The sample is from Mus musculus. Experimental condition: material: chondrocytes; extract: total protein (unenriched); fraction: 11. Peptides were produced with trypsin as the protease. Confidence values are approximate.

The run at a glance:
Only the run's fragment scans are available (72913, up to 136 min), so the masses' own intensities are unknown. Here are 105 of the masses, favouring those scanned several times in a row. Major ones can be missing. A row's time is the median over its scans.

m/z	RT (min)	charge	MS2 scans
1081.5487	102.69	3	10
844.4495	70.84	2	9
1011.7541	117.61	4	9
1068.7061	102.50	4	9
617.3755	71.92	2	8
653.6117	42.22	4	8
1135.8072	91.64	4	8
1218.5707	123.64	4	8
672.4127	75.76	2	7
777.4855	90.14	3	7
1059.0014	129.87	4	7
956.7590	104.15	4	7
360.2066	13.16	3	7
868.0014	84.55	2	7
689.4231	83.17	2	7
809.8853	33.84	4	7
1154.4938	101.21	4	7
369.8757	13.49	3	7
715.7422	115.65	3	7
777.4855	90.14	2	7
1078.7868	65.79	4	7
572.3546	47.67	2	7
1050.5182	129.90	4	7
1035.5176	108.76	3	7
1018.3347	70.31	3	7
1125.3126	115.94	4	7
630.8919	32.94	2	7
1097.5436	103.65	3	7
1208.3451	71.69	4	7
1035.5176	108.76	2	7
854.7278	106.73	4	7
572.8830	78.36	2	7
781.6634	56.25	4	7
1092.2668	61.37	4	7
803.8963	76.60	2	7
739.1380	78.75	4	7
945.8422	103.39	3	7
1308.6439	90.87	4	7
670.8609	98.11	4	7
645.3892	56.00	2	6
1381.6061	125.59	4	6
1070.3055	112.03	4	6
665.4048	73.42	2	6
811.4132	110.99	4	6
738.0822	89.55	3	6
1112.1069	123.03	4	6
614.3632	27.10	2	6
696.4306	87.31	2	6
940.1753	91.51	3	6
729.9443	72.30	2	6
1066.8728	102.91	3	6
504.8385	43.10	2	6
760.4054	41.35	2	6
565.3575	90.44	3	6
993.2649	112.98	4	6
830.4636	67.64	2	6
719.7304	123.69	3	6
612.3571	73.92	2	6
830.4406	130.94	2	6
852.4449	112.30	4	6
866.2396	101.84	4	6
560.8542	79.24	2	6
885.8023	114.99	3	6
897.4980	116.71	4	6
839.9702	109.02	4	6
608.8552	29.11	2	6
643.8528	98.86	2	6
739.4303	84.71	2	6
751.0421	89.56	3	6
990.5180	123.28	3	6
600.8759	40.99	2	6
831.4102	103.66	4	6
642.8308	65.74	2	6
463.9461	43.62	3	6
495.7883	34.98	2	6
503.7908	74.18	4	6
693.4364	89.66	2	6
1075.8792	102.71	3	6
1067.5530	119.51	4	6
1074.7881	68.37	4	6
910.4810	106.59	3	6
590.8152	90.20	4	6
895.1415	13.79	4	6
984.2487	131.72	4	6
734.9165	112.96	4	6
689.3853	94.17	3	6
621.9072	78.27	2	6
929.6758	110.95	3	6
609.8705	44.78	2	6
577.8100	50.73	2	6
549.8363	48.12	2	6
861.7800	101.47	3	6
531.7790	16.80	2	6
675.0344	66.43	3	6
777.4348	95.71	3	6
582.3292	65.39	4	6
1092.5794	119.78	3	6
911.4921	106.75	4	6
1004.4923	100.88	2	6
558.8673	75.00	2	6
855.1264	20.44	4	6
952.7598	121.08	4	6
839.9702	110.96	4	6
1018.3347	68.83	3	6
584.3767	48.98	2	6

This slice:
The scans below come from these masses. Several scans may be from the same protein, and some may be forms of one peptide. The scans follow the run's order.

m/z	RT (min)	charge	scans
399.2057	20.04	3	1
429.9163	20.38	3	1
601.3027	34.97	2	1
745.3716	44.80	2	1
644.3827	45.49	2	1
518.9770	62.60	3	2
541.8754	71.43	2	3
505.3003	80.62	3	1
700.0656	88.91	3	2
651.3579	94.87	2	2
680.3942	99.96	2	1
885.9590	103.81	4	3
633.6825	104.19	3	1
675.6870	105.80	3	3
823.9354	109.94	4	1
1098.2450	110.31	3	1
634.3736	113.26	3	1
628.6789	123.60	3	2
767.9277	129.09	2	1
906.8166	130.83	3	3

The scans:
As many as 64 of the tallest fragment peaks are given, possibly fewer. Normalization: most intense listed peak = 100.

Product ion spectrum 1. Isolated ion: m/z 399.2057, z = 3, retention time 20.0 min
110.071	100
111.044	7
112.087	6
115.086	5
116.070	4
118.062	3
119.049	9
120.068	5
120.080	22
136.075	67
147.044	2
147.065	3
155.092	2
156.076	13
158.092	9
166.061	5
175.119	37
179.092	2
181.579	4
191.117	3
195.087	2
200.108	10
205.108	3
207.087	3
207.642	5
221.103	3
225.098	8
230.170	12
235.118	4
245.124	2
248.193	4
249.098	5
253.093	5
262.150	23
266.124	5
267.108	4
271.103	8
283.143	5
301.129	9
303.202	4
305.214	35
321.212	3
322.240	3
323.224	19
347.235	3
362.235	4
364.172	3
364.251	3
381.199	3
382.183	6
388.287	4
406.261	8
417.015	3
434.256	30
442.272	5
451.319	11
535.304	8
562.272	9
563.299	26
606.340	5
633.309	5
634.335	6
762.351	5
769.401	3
ID: [+304.2071]-EEAYHSR
How sure: 99%
Source protein: Heterogeneous nuclear ribonucleoprotein U-like protein 2 (Hnrnpul2, Q00PI9)
Ion assignments: 110.071: imm. H; 112.087: imm. R-NH3; 136.075: imm. Y; 158.092: y1-NH3; 175.119: y1; 200.108: y3++; 207.087: internal HS-H2O; 225.098: internal HS; 245.124: y2-NH3; 262.150: y2; 301.129: internal YH; 305.214: cleaved tag; 381.199: y3-H2O; 382.183: y3-NH3; 406.261: a1; 434.256: b1; 535.304: a2; 562.272: y4; 563.299: b2; 606.340: a3; 633.309: y5; 634.335: b3; 762.351: y6

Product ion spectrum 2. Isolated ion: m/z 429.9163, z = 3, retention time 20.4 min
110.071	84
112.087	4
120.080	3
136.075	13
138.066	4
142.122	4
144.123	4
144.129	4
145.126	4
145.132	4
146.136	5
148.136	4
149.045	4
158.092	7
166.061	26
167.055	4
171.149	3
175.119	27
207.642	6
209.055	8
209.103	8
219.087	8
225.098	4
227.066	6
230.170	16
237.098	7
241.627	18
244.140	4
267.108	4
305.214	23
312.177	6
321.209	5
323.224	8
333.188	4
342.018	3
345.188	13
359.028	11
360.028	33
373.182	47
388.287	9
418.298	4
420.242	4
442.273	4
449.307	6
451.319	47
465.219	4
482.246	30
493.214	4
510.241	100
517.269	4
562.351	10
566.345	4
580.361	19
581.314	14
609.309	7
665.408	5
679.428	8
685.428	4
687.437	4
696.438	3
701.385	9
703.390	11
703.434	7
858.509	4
ID: RSEHVVEK[+304.2071]
How sure: 99%
Source protein: Surfeit locus protein 6 (Surf6, P70279)
Ion assignments: 110.071: imm. H; 112.087: imm. R-NH3; 244.140: b2; 267.108: internal EH; 305.214: cleaved tag; 345.188: a3; 373.182: b3; 451.319: y1; 482.246: a4; 493.214: b4-NH3; 510.241: b4; 562.351: y2-H2O; 580.361: y2; 581.314: a5; 609.309: b5; 679.428: y3

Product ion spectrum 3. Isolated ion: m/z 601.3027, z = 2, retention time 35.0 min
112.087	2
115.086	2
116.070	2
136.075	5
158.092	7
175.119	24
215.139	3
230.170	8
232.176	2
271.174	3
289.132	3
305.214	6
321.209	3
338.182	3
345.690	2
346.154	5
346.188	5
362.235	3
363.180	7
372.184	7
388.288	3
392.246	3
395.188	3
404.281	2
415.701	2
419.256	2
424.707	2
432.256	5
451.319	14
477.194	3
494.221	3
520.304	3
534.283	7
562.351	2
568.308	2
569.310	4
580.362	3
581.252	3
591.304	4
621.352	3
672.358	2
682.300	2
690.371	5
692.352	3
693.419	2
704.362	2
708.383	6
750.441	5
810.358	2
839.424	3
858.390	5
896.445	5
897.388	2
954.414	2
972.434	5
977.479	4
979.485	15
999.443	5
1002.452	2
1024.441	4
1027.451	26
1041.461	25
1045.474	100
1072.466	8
ID: [+304.2071]-SQTSMGMR
How sure: 99%
Source protein: Calcium uptake protein 1, mitochondrial (Micu1, Q8VCX5)
Ion assignments: 112.087: imm. R-NH3; 158.092: y1-NH3; 175.119: y1; 289.132: y2-NH3; 305.214: cleaved tag; 346.154: y3-NH3; 363.180: y3; 392.246: b1; 477.194: y4-NH3; 494.221: y4; 520.304: b2; 581.252: y5; 621.352: b3; 682.300: y6; 690.371: b4-H2O; 708.383: b4; 810.358: y7; 839.424: b5; 896.445: b6

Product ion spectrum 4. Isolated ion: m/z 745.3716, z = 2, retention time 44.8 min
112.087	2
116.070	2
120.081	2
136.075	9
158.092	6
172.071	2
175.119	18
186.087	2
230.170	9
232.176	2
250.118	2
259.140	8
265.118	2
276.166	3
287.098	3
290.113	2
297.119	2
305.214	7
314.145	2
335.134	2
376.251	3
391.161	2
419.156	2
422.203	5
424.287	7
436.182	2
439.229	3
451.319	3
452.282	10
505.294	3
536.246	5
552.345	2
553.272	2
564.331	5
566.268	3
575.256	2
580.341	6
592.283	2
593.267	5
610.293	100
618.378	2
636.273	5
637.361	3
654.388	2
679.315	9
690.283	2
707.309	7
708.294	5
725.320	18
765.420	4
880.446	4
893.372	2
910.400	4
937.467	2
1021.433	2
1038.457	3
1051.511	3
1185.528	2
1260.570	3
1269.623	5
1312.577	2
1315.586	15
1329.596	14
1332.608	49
ID: [+304.2071]-FQGQN[+0.9840]GNYTR
How sure: 99%
Source protein: Large ribosomal subunit protein bL17m (Mrpl17, Q9D8P4)
Ion assignments: 112.087: imm. R-NH3; 120.081: imm. F; 136.075: imm. Y; 158.092: y1-NH3; 172.071: internal GN; 175.119: y1; 186.087: internal QG; 259.140: y2-NH3; 265.118: internal YT; 276.166: y2; 287.098: internal N[+0.9840]GN; 305.214: cleaved tag; 314.145: internal QGQ; 335.134: internal GNY; 422.203: y3-NH3; 424.287: a1; 436.182: internal GNYT; 439.229: y3; 452.282: b1; 536.246: y4-NH3; 552.345: a2; 553.272: y4; 580.341: b2; 592.283: y5-H2O; 593.267: y5-NH3; 610.293: y5; 637.361: b3; 707.309: y6-H2O; 708.294: y6-NH3; 725.320: y6; 765.420: b4; 880.446: b5; 893.372: y8-NH3; 910.400: y8; 937.467: b6; 1021.433: y9-NH3; 1038.457: y9; 1051.511: b7

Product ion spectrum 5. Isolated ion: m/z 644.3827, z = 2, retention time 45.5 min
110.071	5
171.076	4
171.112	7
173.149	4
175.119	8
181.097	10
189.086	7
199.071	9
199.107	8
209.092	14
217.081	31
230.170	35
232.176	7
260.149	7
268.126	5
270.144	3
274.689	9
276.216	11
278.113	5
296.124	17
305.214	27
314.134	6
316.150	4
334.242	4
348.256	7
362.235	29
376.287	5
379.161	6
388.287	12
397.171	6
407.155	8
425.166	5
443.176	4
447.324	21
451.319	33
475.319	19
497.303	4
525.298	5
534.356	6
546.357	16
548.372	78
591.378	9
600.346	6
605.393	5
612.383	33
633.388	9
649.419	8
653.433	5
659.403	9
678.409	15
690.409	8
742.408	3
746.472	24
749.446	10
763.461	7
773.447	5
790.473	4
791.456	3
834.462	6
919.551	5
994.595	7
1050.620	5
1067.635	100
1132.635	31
ID: [+304.2071]-GIASGM[+15.9949]K[+304.2071]
How sure: 99%
Source protein: Ephrin type-A receptor 2 (Epha2, Q03145) (or a close relative)
Ion assignments: 305.214: cleaved tag; 334.242: a1; 362.235: b1; 447.324: a2; 451.319: y1; 475.319: b2; 534.356: y2-CH4SO; 546.357: b3; 591.378: y3-CH4SO; 605.393: a4; 612.383: precursor-CH4SO++; 633.388: b4; 678.409: y4-CH4SO; 690.409: b5; 742.408: y4; 749.446: y5-CH4SO; 773.447: b6-CH4SO

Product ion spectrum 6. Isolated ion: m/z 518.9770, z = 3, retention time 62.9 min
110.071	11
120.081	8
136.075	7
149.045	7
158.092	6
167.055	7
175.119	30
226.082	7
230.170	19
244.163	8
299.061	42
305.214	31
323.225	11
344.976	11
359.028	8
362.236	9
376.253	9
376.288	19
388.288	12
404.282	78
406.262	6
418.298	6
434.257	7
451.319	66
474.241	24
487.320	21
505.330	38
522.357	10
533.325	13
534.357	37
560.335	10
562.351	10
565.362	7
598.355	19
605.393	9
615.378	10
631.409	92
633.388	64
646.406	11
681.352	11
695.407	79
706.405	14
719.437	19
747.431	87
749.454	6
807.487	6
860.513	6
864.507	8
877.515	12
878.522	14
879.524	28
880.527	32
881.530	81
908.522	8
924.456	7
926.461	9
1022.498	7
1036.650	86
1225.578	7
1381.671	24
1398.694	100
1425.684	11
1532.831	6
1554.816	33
ID: [+304.2071]-VTQNLPM[+15.9949]K[+304.2071]
How sure: 99%
Source protein: Heterogeneous nuclear ribonucleoprotein U-like protein 2 (Hnrnpul2, Q00PI9)
Ion assignments: 305.214: cleaved tag; 376.288: a1; 404.282: b1; 451.319: y1; 487.320: b2-H2O; 505.330: b2; 534.357: y2-CH4SO; 598.355: y2; 605.393: a3; 615.378: b3-H2O; 631.409: y3-CH4SO; 633.388: b3; 695.407: y3; 719.437: a4; 747.431: b4; 860.513: b5

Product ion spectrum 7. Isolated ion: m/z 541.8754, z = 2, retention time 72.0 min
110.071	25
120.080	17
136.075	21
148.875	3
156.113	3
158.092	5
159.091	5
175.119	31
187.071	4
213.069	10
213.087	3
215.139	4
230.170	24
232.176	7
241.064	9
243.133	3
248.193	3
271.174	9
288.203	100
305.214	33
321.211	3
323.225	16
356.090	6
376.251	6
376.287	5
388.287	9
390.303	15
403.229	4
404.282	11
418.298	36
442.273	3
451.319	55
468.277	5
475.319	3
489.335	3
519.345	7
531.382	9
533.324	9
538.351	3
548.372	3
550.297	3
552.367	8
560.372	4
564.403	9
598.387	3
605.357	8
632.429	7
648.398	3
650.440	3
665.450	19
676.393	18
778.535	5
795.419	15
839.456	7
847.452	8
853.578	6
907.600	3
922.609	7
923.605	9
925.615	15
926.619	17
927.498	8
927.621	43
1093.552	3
ID: none found

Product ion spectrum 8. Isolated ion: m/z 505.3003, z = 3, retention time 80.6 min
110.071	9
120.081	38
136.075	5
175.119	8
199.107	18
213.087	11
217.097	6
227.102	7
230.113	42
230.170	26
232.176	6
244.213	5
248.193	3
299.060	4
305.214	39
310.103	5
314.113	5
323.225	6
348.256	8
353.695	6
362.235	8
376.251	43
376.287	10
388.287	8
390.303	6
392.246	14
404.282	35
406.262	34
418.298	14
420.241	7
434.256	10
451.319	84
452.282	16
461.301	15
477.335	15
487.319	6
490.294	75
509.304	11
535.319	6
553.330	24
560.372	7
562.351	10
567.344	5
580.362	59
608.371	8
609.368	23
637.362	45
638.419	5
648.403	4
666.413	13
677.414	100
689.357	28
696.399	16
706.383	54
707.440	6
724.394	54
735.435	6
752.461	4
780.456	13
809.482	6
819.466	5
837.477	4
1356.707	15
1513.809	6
ID: [+304.2071]-ANFSLPEK[+304.2071]
How sure: 99%
Source protein: Heterogeneous nuclear ribonucleoprotein U-like protein 2 (Hnrnpul2, Q00PI9)
Ion assignments: 120.081: imm. F; 199.107: internal PE-CO; 227.102: internal PE; 305.214: cleaved tag; 348.256: a1; 376.251: b1; 451.319: y1; 490.294: b2; 562.351: y2-H2O; 580.362: y2; 609.368: a3; 637.362: b3; 677.414: y3; 696.399: a4; 706.383: b4-H2O; 724.394: b4; 809.482: a5; 819.466: b5-H2O; 837.477: b5

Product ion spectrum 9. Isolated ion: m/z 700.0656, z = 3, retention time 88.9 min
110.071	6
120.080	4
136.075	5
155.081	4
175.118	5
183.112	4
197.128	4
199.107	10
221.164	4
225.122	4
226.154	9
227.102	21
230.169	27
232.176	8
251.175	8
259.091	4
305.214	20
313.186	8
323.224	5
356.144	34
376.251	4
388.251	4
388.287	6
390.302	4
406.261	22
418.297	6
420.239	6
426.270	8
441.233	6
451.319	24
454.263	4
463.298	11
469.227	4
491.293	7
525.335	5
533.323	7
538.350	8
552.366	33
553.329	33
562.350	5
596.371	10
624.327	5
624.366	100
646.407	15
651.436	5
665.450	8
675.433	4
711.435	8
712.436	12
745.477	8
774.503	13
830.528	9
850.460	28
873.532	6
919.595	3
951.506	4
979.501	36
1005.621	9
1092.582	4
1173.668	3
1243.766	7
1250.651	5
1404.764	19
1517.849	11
ID: [+304.2071]-DLLVQQASQC[+57.0215]LSK[+304.2071]
How sure: 90%
Source protein: Heterogeneous nuclear ribonucleoprotein U-like protein 2 (Hnrnpul2, Q00PI9)
Ion assignments: 305.214: cleaved tag; 420.239: b1; 451.319: y1; 533.323: b2; 538.350: y2; 646.407: b3; 651.436: y3; 745.477: b4; 873.532: b5

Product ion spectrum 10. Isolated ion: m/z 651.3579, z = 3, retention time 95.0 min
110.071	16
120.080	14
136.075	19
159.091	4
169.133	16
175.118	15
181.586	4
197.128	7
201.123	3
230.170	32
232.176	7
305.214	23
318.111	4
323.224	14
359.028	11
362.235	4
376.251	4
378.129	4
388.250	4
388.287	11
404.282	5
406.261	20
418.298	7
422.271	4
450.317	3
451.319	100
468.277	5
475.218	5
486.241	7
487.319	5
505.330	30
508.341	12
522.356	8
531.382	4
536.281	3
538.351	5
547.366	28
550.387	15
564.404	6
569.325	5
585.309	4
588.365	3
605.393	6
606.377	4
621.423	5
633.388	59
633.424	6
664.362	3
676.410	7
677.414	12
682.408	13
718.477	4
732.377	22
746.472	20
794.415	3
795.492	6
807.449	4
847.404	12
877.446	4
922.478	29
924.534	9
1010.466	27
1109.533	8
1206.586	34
ID: [+304.2071]-TVQIPVYDFVSHSR
How sure: 99%
Source protein: Uridine-cytidine kinase 2 (Uck2, Q99PM9)
Ion assignments: 110.071: imm. H; 120.080: imm. F; 136.075: imm. Y; 175.118: y1; 305.214: cleaved tag; 406.261: b1; 475.218: internal PVYD; 486.241: y4; 487.319: b2-H2O; 505.330: b2; 585.309: y5; 605.393: a3; 633.388: b3; 718.477: a4; 732.377: y6; 746.472: b4; 847.404: y7; 1010.466: y8; 1109.533: y9; 1206.586: y10

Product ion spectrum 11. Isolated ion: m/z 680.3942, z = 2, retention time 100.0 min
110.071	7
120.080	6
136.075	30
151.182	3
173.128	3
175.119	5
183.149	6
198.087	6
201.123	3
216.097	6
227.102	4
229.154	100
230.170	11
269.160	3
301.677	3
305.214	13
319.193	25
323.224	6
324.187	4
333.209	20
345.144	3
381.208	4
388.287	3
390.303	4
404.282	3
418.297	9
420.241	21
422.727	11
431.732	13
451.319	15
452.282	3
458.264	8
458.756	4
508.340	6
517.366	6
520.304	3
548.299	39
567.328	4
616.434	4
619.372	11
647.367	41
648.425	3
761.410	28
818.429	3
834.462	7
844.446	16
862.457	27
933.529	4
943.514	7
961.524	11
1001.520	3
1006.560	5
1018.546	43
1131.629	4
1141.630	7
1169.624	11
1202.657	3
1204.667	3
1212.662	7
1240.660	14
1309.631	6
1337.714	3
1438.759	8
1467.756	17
ID: [+304.2071]-DQVNTVGIPI
How sure: 99%
Source protein: Ephrin type-A receptor 2 (Epha2, Q03145)
Ion assignments: 173.128: internal TV-CO; 198.087: internal NT-H2O; 201.123: internal TV; 216.097: internal NT; 229.154: y2; 305.214: cleaved tag; 420.241: b1; 520.304: a2; 548.299: b2; 619.372: a3; 647.367: b3; 761.410: b4; 834.462: a5; 844.446: b5-H2O; 862.457: b5; 933.529: a6; 943.514: b6-H2O; 961.524: b6; 1001.520: b7-NH3; 1018.546: b7; 1131.629: b8

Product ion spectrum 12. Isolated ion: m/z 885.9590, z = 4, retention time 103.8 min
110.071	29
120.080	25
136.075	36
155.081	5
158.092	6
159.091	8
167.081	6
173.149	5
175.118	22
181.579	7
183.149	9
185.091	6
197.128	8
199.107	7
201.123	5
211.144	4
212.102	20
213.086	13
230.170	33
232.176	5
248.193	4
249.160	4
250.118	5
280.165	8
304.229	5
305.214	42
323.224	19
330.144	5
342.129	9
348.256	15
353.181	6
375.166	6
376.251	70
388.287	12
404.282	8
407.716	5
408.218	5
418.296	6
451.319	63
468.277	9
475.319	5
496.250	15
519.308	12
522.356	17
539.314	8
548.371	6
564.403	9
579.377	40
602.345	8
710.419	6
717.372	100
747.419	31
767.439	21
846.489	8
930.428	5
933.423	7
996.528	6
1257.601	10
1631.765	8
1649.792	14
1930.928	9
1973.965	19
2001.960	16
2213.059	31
ID: [+304.2071]-APEDPLSMSC[+57.0215]TRPPSAPNYLTAIGMGAK[+304.2071]
How sure: 90%
Source protein: Ephrin type-A receptor 2 (Epha2, Q03145)
Ion assignments: 136.075: imm. Y; 167.081: internal PS-H2O; 183.149: internal PL-CO; 185.091: internal PS; 201.123: internal LS; 211.144: internal PL; 212.102: internal PN; 213.086: internal DP; 305.214: cleaved tag; 342.129: internal PED; 348.256: a1; 353.181: internal PPSA; 375.166: internal PNY; 376.251: b1; 451.319: y1; 522.356: y2; 579.377: y3; 602.345: b3; 710.419: y4; 717.372: b4; 767.439: y5; 996.528: b7-H2O; 1649.792: b12; 1930.928: b15; 1973.965: a16; 2001.960: b16; 2213.059: b18

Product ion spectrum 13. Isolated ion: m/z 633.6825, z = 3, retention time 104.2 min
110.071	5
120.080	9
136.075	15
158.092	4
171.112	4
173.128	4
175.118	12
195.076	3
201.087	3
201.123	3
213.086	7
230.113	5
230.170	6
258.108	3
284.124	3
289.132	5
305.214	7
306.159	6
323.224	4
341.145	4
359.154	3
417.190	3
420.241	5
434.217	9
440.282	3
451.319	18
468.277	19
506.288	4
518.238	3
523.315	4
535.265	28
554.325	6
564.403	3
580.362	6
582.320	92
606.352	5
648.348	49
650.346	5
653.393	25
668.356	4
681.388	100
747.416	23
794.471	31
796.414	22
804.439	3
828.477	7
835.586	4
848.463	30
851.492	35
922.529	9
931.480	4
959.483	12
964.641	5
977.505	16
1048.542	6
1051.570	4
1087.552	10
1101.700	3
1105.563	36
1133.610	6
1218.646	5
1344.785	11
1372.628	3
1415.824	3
ID: [+304.2071]-YNVLGAETVLTQMR
How sure: 99%
Source protein: Heterogeneous nuclear ribonucleoprotein U-like protein 2 (Hnrnpul2, Q00PI9)
Ion assignments: 136.075: imm. Y; 158.092: y1-NH3; 171.112: internal LG; 173.128: internal TV-CO; 175.118: y1; 201.087: internal AE; 201.123: internal TV; 230.113: internal TQ; 258.108: internal GAE; 289.132: y2-NH3; 305.214: cleaved tag; 306.159: y2; 359.154: internal GAET; 417.190: y3-NH3; 434.217: y3; 440.282: a1; 468.277: b1; 518.238: y4-NH3; 535.265: y4; 554.325: a2; 582.320: b2; 648.348: y5; 653.393: a3; 681.388: b3; 747.416: y6; 794.471: b4; 848.463: y7; 851.492: b5; 922.529: b6; 977.505: y8; 1048.542: y9; 1051.570: b7; 1087.552: y10-H2O; 1105.563: y10; 1218.646: y11

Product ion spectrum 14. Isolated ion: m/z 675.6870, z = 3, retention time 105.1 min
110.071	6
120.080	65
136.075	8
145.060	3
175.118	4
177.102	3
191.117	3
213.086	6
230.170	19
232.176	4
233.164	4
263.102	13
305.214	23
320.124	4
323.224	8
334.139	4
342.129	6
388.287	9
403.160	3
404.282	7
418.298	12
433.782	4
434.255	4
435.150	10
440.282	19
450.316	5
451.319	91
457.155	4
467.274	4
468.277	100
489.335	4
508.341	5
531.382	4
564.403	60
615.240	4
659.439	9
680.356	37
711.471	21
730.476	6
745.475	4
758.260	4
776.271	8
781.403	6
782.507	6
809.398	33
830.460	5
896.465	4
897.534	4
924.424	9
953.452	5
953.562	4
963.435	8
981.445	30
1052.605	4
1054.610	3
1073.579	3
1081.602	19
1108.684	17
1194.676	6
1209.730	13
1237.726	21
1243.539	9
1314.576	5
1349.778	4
ID: [+304.2071]-YPDEN[+0.9840]GFDAFLK[+304.2071]
How sure: 99%
Source protein: Nardilysin (Nrdc, Q8BHG1)
Ion assignments: 120.080: imm. F; 136.075: imm. Y; 213.086: internal PD; 263.102: internal FD; 305.214: cleaved tag; 320.124: internal N[+0.9840]GF; 334.139: internal FDA; 342.129: internal PDE; 435.150: internal N[+0.9840]GFD; 440.282: a1; 451.319: y1; 457.155: internal PDEN[+0.9840]; 468.277: b1; 564.403: y2; 680.356: b3; 711.471: y3; 781.403: a4; 782.507: y4; 809.398: b4; 897.534: y5; 924.424: b5; 953.452: a6; 963.435: b6-H2O; 981.445: b6; 1243.539: b8; 1314.576: b9

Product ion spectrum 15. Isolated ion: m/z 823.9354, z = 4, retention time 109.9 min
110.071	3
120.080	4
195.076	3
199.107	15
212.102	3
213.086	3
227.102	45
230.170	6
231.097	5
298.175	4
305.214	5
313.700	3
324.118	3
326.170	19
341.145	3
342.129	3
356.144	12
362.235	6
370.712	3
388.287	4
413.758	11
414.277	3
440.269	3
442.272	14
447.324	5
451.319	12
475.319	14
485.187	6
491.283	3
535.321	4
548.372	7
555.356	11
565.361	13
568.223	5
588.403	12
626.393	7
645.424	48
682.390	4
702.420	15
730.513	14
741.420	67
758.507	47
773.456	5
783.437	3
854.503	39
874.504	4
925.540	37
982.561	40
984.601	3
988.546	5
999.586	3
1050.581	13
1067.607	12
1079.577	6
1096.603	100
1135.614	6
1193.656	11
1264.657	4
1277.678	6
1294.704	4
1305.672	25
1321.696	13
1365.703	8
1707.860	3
ID: [+304.2071]-GLLGLPEEETELDNLTEFNTAHNK[+304.2071]
How sure: 99%
Source protein: Nuclear inhibitor of protein phosphatase 1 (Ppp1r8, Q8R3G1)
Ion assignments: 110.071: imm. H; 120.080: imm. F; 305.214: cleaved tag; 356.144: internal PEE; 362.235: b1; 447.324: a2; 451.319: y1; 475.319: b2; 485.187: internal PEEE; 565.361: y2; 588.403: b3; 645.424: b4; 702.420: y3; 730.513: a5; 758.507: b5; 773.456: y4; 874.504: y5; 984.601: b7; 988.546: y6; 1135.614: y7; 1264.657: y8; 1365.703: y9; 1707.860: y12

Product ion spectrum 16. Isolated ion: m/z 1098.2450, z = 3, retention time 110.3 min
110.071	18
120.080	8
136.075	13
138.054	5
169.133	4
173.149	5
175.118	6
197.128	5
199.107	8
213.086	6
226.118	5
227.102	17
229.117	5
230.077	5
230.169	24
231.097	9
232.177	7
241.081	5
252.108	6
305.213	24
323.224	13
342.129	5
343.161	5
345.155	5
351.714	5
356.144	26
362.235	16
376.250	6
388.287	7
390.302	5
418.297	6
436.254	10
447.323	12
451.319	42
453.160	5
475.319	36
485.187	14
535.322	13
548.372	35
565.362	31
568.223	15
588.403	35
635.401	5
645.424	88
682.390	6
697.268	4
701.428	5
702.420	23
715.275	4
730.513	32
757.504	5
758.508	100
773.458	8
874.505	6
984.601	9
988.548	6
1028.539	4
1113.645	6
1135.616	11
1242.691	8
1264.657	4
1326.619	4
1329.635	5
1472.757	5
Same neutral mass as scan 15, at another charge and at about the same time. Shared peaks include that scan's y1, y2, y3, y4, y5, y6, y7 and y8.
ID: [+304.2071]-GLLGLPEEETELDNLTEFNTAHNK[+304.2071]
How sure: 99%
Source protein: Nuclear inhibitor of protein phosphatase 1 (Ppp1r8, Q8R3G1)
Ion assignments: 110.071: imm. H; 120.080: imm. F; 199.107: internal PE-CO; 213.086: internal ET-H2O; 227.102: internal PE; 229.117: internal LD; 230.077: internal DN; 231.097: internal ET; 252.108: internal HN; 305.213: cleaved tag; 343.161: internal LDN; 351.714: y3++; 356.144: internal PEE; 362.235: b1; 447.323: a2; 451.319: y1; 475.319: b2; 485.187: internal PEEE; 565.362: y2; 588.403: b3; 645.424: b4; 702.420: y3; 715.275: internal PEEETE; 730.513: a5; 758.508: b5; 773.458: y4; 874.505: y5; 984.601: b7; 988.548: y6; 1113.645: b8; 1135.616: y7; 1242.691: b9; 1264.657: y8

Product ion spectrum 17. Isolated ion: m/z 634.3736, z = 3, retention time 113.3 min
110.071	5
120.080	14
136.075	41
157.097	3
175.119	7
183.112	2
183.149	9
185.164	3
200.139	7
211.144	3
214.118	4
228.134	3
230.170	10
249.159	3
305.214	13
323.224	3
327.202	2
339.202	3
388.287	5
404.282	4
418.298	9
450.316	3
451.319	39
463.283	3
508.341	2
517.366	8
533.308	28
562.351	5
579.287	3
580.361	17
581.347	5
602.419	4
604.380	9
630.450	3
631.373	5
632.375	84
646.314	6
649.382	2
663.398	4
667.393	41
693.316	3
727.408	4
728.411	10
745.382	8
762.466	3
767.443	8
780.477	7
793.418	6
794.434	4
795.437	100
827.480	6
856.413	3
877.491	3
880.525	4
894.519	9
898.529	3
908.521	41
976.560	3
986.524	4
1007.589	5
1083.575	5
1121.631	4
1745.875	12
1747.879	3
ID: [+304.2071]-PMVYLVNLSEK[+304.2071]
How sure: 99%
Source protein: Obg-like ATPase 1 (Ola1, Q9CZ30)
Ion assignments: 136.075: imm. Y; 200.139: internal NL-CO; 214.118: internal VN; 228.134: internal NL; 305.214: cleaved tag; 327.202: internal LVN; 451.319: y1; 533.308: b2; 562.351: y2-H2O; 580.361: y2; 604.380: a3; 632.375: b3; 649.382: y3-H2O; 667.393: y3; 762.466: y4-H2O; 767.443: a4; 780.477: y4; 795.437: b4; 877.491: y5-NH3; 880.525: a5; 894.519: y5; 908.521: b5; 976.560: y6-NH3; 1007.589: b6; 1121.631: b7

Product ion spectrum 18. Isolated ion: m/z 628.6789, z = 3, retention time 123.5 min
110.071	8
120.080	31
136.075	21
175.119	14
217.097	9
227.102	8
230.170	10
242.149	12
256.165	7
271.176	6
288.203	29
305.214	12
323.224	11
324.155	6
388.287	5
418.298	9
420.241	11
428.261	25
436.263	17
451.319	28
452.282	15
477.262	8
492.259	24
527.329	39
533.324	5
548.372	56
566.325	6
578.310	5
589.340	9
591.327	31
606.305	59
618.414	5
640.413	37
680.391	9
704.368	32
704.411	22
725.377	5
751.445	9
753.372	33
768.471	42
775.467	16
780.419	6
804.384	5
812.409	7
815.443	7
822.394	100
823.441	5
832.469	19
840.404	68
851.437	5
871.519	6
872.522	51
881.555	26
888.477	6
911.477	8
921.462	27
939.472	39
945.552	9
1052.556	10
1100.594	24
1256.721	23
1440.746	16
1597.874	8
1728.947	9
ID: [+304.2071]-DGEFSVLQLVGM[+15.9949]LR
How sure: 99%
Source protein: Ephrin type-A receptor 2 (Epha2, Q03145)
Ion assignments: 120.080: imm. F; 175.119: y1; 242.149: internal LQ; 271.176: y2-NH3; 288.203: y2; 305.214: cleaved tag; 420.241: b1; 428.261: y4-CH4SO; 477.262: b2; 492.259: y4; 527.329: y5-CH4SO; 566.325: y10++; 578.310: a3; 591.327: y5; 606.305: b3; 640.413: y6-CH4SO; 704.411: y6; 725.377: a4; 753.372: b4; 768.471: y7-CH4SO; 812.409: a5; 815.443: y7-NH3; 822.394: b5-H2O; 832.469: y7; 840.404: b5; 881.555: y8-CH4SO; 911.477: a6; 921.462: b6-H2O; 939.472: b6; 945.552: y8; 1052.556: b7

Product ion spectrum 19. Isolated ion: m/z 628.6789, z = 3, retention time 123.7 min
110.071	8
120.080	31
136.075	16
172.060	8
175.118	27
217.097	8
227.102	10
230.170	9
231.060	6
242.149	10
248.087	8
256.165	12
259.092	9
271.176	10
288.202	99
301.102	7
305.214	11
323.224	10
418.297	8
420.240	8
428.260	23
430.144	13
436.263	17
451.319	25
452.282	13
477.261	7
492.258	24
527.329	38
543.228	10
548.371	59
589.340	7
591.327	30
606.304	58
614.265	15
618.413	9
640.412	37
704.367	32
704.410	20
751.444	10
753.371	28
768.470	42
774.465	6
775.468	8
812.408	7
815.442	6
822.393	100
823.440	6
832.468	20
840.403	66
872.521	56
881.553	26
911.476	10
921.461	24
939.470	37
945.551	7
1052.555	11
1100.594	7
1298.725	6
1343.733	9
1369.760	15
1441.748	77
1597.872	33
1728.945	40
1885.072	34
Same precursor as scan 18 and at about the same time. Recurring here: that scan's b7, y1, y2, y4, y5, y6, y7 and y8.
ID: [+304.2071]-DGEFSVLQLVGM[+15.9949]LR
How sure: 99%
Source protein: Ephrin type-A receptor 2 (Epha2, Q03145)
Ion assignments: 120.080: imm. F; 175.118: y1; 242.149: internal LQ; 271.176: y2-NH3; 288.202: y2; 305.214: cleaved tag; 420.240: b1; 428.260: y4-CH4SO; 477.261: b2; 492.258: y4; 527.329: y5-CH4SO; 591.327: y5; 606.304: b3; 640.412: y6-CH4SO; 704.410: y6; 753.371: b4; 768.470: y7-CH4SO; 812.408: a5; 815.442: y7-NH3; 822.393: b5-H2O; 832.468: y7; 840.403: b5; 881.553: y8-CH4SO; 911.476: a6; 921.461: b6-H2O; 939.470: b6; 945.551: y8; 1052.555: b7

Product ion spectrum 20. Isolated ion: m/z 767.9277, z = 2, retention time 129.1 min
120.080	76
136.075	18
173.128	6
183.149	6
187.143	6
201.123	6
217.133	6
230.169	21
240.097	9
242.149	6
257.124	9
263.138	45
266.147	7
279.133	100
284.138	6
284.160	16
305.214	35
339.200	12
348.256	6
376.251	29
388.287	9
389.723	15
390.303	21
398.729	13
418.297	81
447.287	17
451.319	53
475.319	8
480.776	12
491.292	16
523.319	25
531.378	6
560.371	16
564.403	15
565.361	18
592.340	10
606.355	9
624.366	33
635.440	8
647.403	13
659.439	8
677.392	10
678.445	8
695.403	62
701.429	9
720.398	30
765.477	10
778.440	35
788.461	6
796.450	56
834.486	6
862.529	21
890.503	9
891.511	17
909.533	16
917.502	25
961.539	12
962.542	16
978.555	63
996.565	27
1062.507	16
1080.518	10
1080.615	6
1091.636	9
ID: [+304.2071]-AFTATLSLFPY
How sure: 99%
Source protein: Nardilysin (Nrdc, Q8BHG1)
Ion assignments: 120.080: imm. F; 136.075: imm. Y; 173.128: internal LS-CO; 201.123: internal LS; 279.133: y2; 305.214: cleaved tag; 348.256: a1; 376.251: b1; 523.319: b2; 606.355: b3-H2O; 624.366: b3; 677.392: b4-H2O; 695.403: b4; 778.440: b5-H2O; 796.450: b5; 909.533: b6; 978.555: b7-H2O; 996.565: b7; 1091.636: b8-H2O

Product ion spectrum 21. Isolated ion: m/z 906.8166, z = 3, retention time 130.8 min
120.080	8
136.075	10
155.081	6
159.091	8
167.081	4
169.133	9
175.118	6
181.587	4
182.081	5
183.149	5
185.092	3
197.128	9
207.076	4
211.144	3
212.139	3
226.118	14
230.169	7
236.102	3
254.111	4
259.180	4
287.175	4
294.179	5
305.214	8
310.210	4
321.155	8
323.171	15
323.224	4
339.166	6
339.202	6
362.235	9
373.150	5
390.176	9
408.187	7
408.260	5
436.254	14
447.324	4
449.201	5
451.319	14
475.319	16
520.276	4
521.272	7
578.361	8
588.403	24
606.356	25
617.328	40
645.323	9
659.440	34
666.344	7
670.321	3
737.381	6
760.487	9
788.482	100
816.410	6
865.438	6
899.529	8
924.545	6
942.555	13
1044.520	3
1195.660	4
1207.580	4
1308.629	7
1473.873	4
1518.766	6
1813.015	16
ID: [+304.2071]-GLLAEPGPSSLMPVLGYDPPQLY
How sure: 90%
Source protein: Nucleolar protein 6 (Nol6, Q8R5K4)
Ion assignments: 136.075: imm. Y; 155.081: internal PG; 167.081: internal PS-H2O; 169.133: internal PV-CO; 182.081: y1; 185.092: internal PS; 197.128: internal PV; 226.118: internal PQ; 305.214: cleaved tag; 310.210: internal PVL; 323.171: internal PPQ; 339.166: internal PGPS; 339.202: internal PQL; 362.235: b1; 436.254: internal PPQL; 447.324: a2; 449.201: internal LGYD; 475.319: b2; 520.276: y4; 588.403: b3; 617.328: y5; 645.323: internal PVLGYD; 659.440: b4; 760.487: a5; 788.482: b5; 924.545: b7-H2O; 942.555: b7; 1195.660: b10-H2O

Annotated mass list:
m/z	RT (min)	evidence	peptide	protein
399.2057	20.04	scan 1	[+304.2071]-EEAYHSR	Hnrnpul2
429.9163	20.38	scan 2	RSEHVVEK[+304.2071]	Surf6
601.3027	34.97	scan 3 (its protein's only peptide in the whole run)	[+304.2071]-SQTSMGMR	Micu1 (rests on one peptide)
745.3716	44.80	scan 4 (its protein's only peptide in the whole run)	[+304.2071]-FQGQN[+0.9840]GNYTR	Mrpl17 (rests on one peptide)
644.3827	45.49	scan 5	[+304.2071]-GIASGM[+15.9949]K[+304.2071]	Epha2 (or a close relative)
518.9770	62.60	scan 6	[+304.2071]-VTQNLPM[+15.9949]K[+304.2071]	Hnrnpul2
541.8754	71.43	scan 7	not assigned	-
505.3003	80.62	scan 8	[+304.2071]-ANFSLPEK[+304.2071]	Hnrnpul2
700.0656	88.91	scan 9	[+304.2071]-DLLVQQASQC[+57.0215]LSK[+304.2071]	Hnrnpul2
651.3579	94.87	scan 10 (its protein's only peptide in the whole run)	[+304.2071]-TVQIPVYDFVSHSR	Uck2 (rests on one peptide)
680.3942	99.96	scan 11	[+304.2071]-DQVNTVGIPI	Epha2
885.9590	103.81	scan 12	[+304.2071]-APEDPLSMSC[+57.0215]TRPPSAPNYLTAIGMGAK[+304.2071]	Epha2
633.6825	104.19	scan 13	[+304.2071]-YNVLGAETVLTQMR	Hnrnpul2
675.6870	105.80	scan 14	[+304.2071]-YPDEN[+0.9840]GFDAFLK[+304.2071]	Nrdc
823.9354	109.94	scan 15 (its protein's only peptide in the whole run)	[+304.2071]-GLLGLPEEETELDNLTEFNTAHNK[+304.2071]	Ppp1r8 (rests on one peptide)
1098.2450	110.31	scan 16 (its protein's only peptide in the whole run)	[+304.2071]-GLLGLPEEETELDNLTEFNTAHNK[+304.2071]	Ppp1r8 (rests on one peptide)
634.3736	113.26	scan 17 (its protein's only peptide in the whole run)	[+304.2071]-PMVYLVNLSEK[+304.2071]	Ola1 (rests on one peptide)
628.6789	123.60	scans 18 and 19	[+304.2071]-DGEFSVLQLVGM[+15.9949]LR	Epha2
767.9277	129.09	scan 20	[+304.2071]-AFTATLSLFPY	Nrdc
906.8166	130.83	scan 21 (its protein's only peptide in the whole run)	[+304.2071]-GLLAEPGPSSLMPVLGYDPPQLY	Nol6 (rests on one peptide)

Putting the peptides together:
- Scans 1, 6, 8, 9 and 13: 5 peptides of Heterogeneous nuclear ribonucleoprotein U-like protein 2 (Hnrnpul2, Q00PI9). These scans cover residues 217-223, 296-303, 479-492, 507-519 and 592-599 of its 745 residues.
- Scans 5, 11, 12, 18 and 19: 4 peptides of Ephrin type-A receptor 2 (Epha2, Q03145). These scans cover residues 317-344, 709-729 and 968-977 of its 977 residues. 1 of the peptides could also come from a close relative.
- Scans 14 and 20: 2 peptides of Nardilysin (Nrdc, Q8BHG1). These scans cover residues 257-268 and 1146-1156 of its 1161 residues.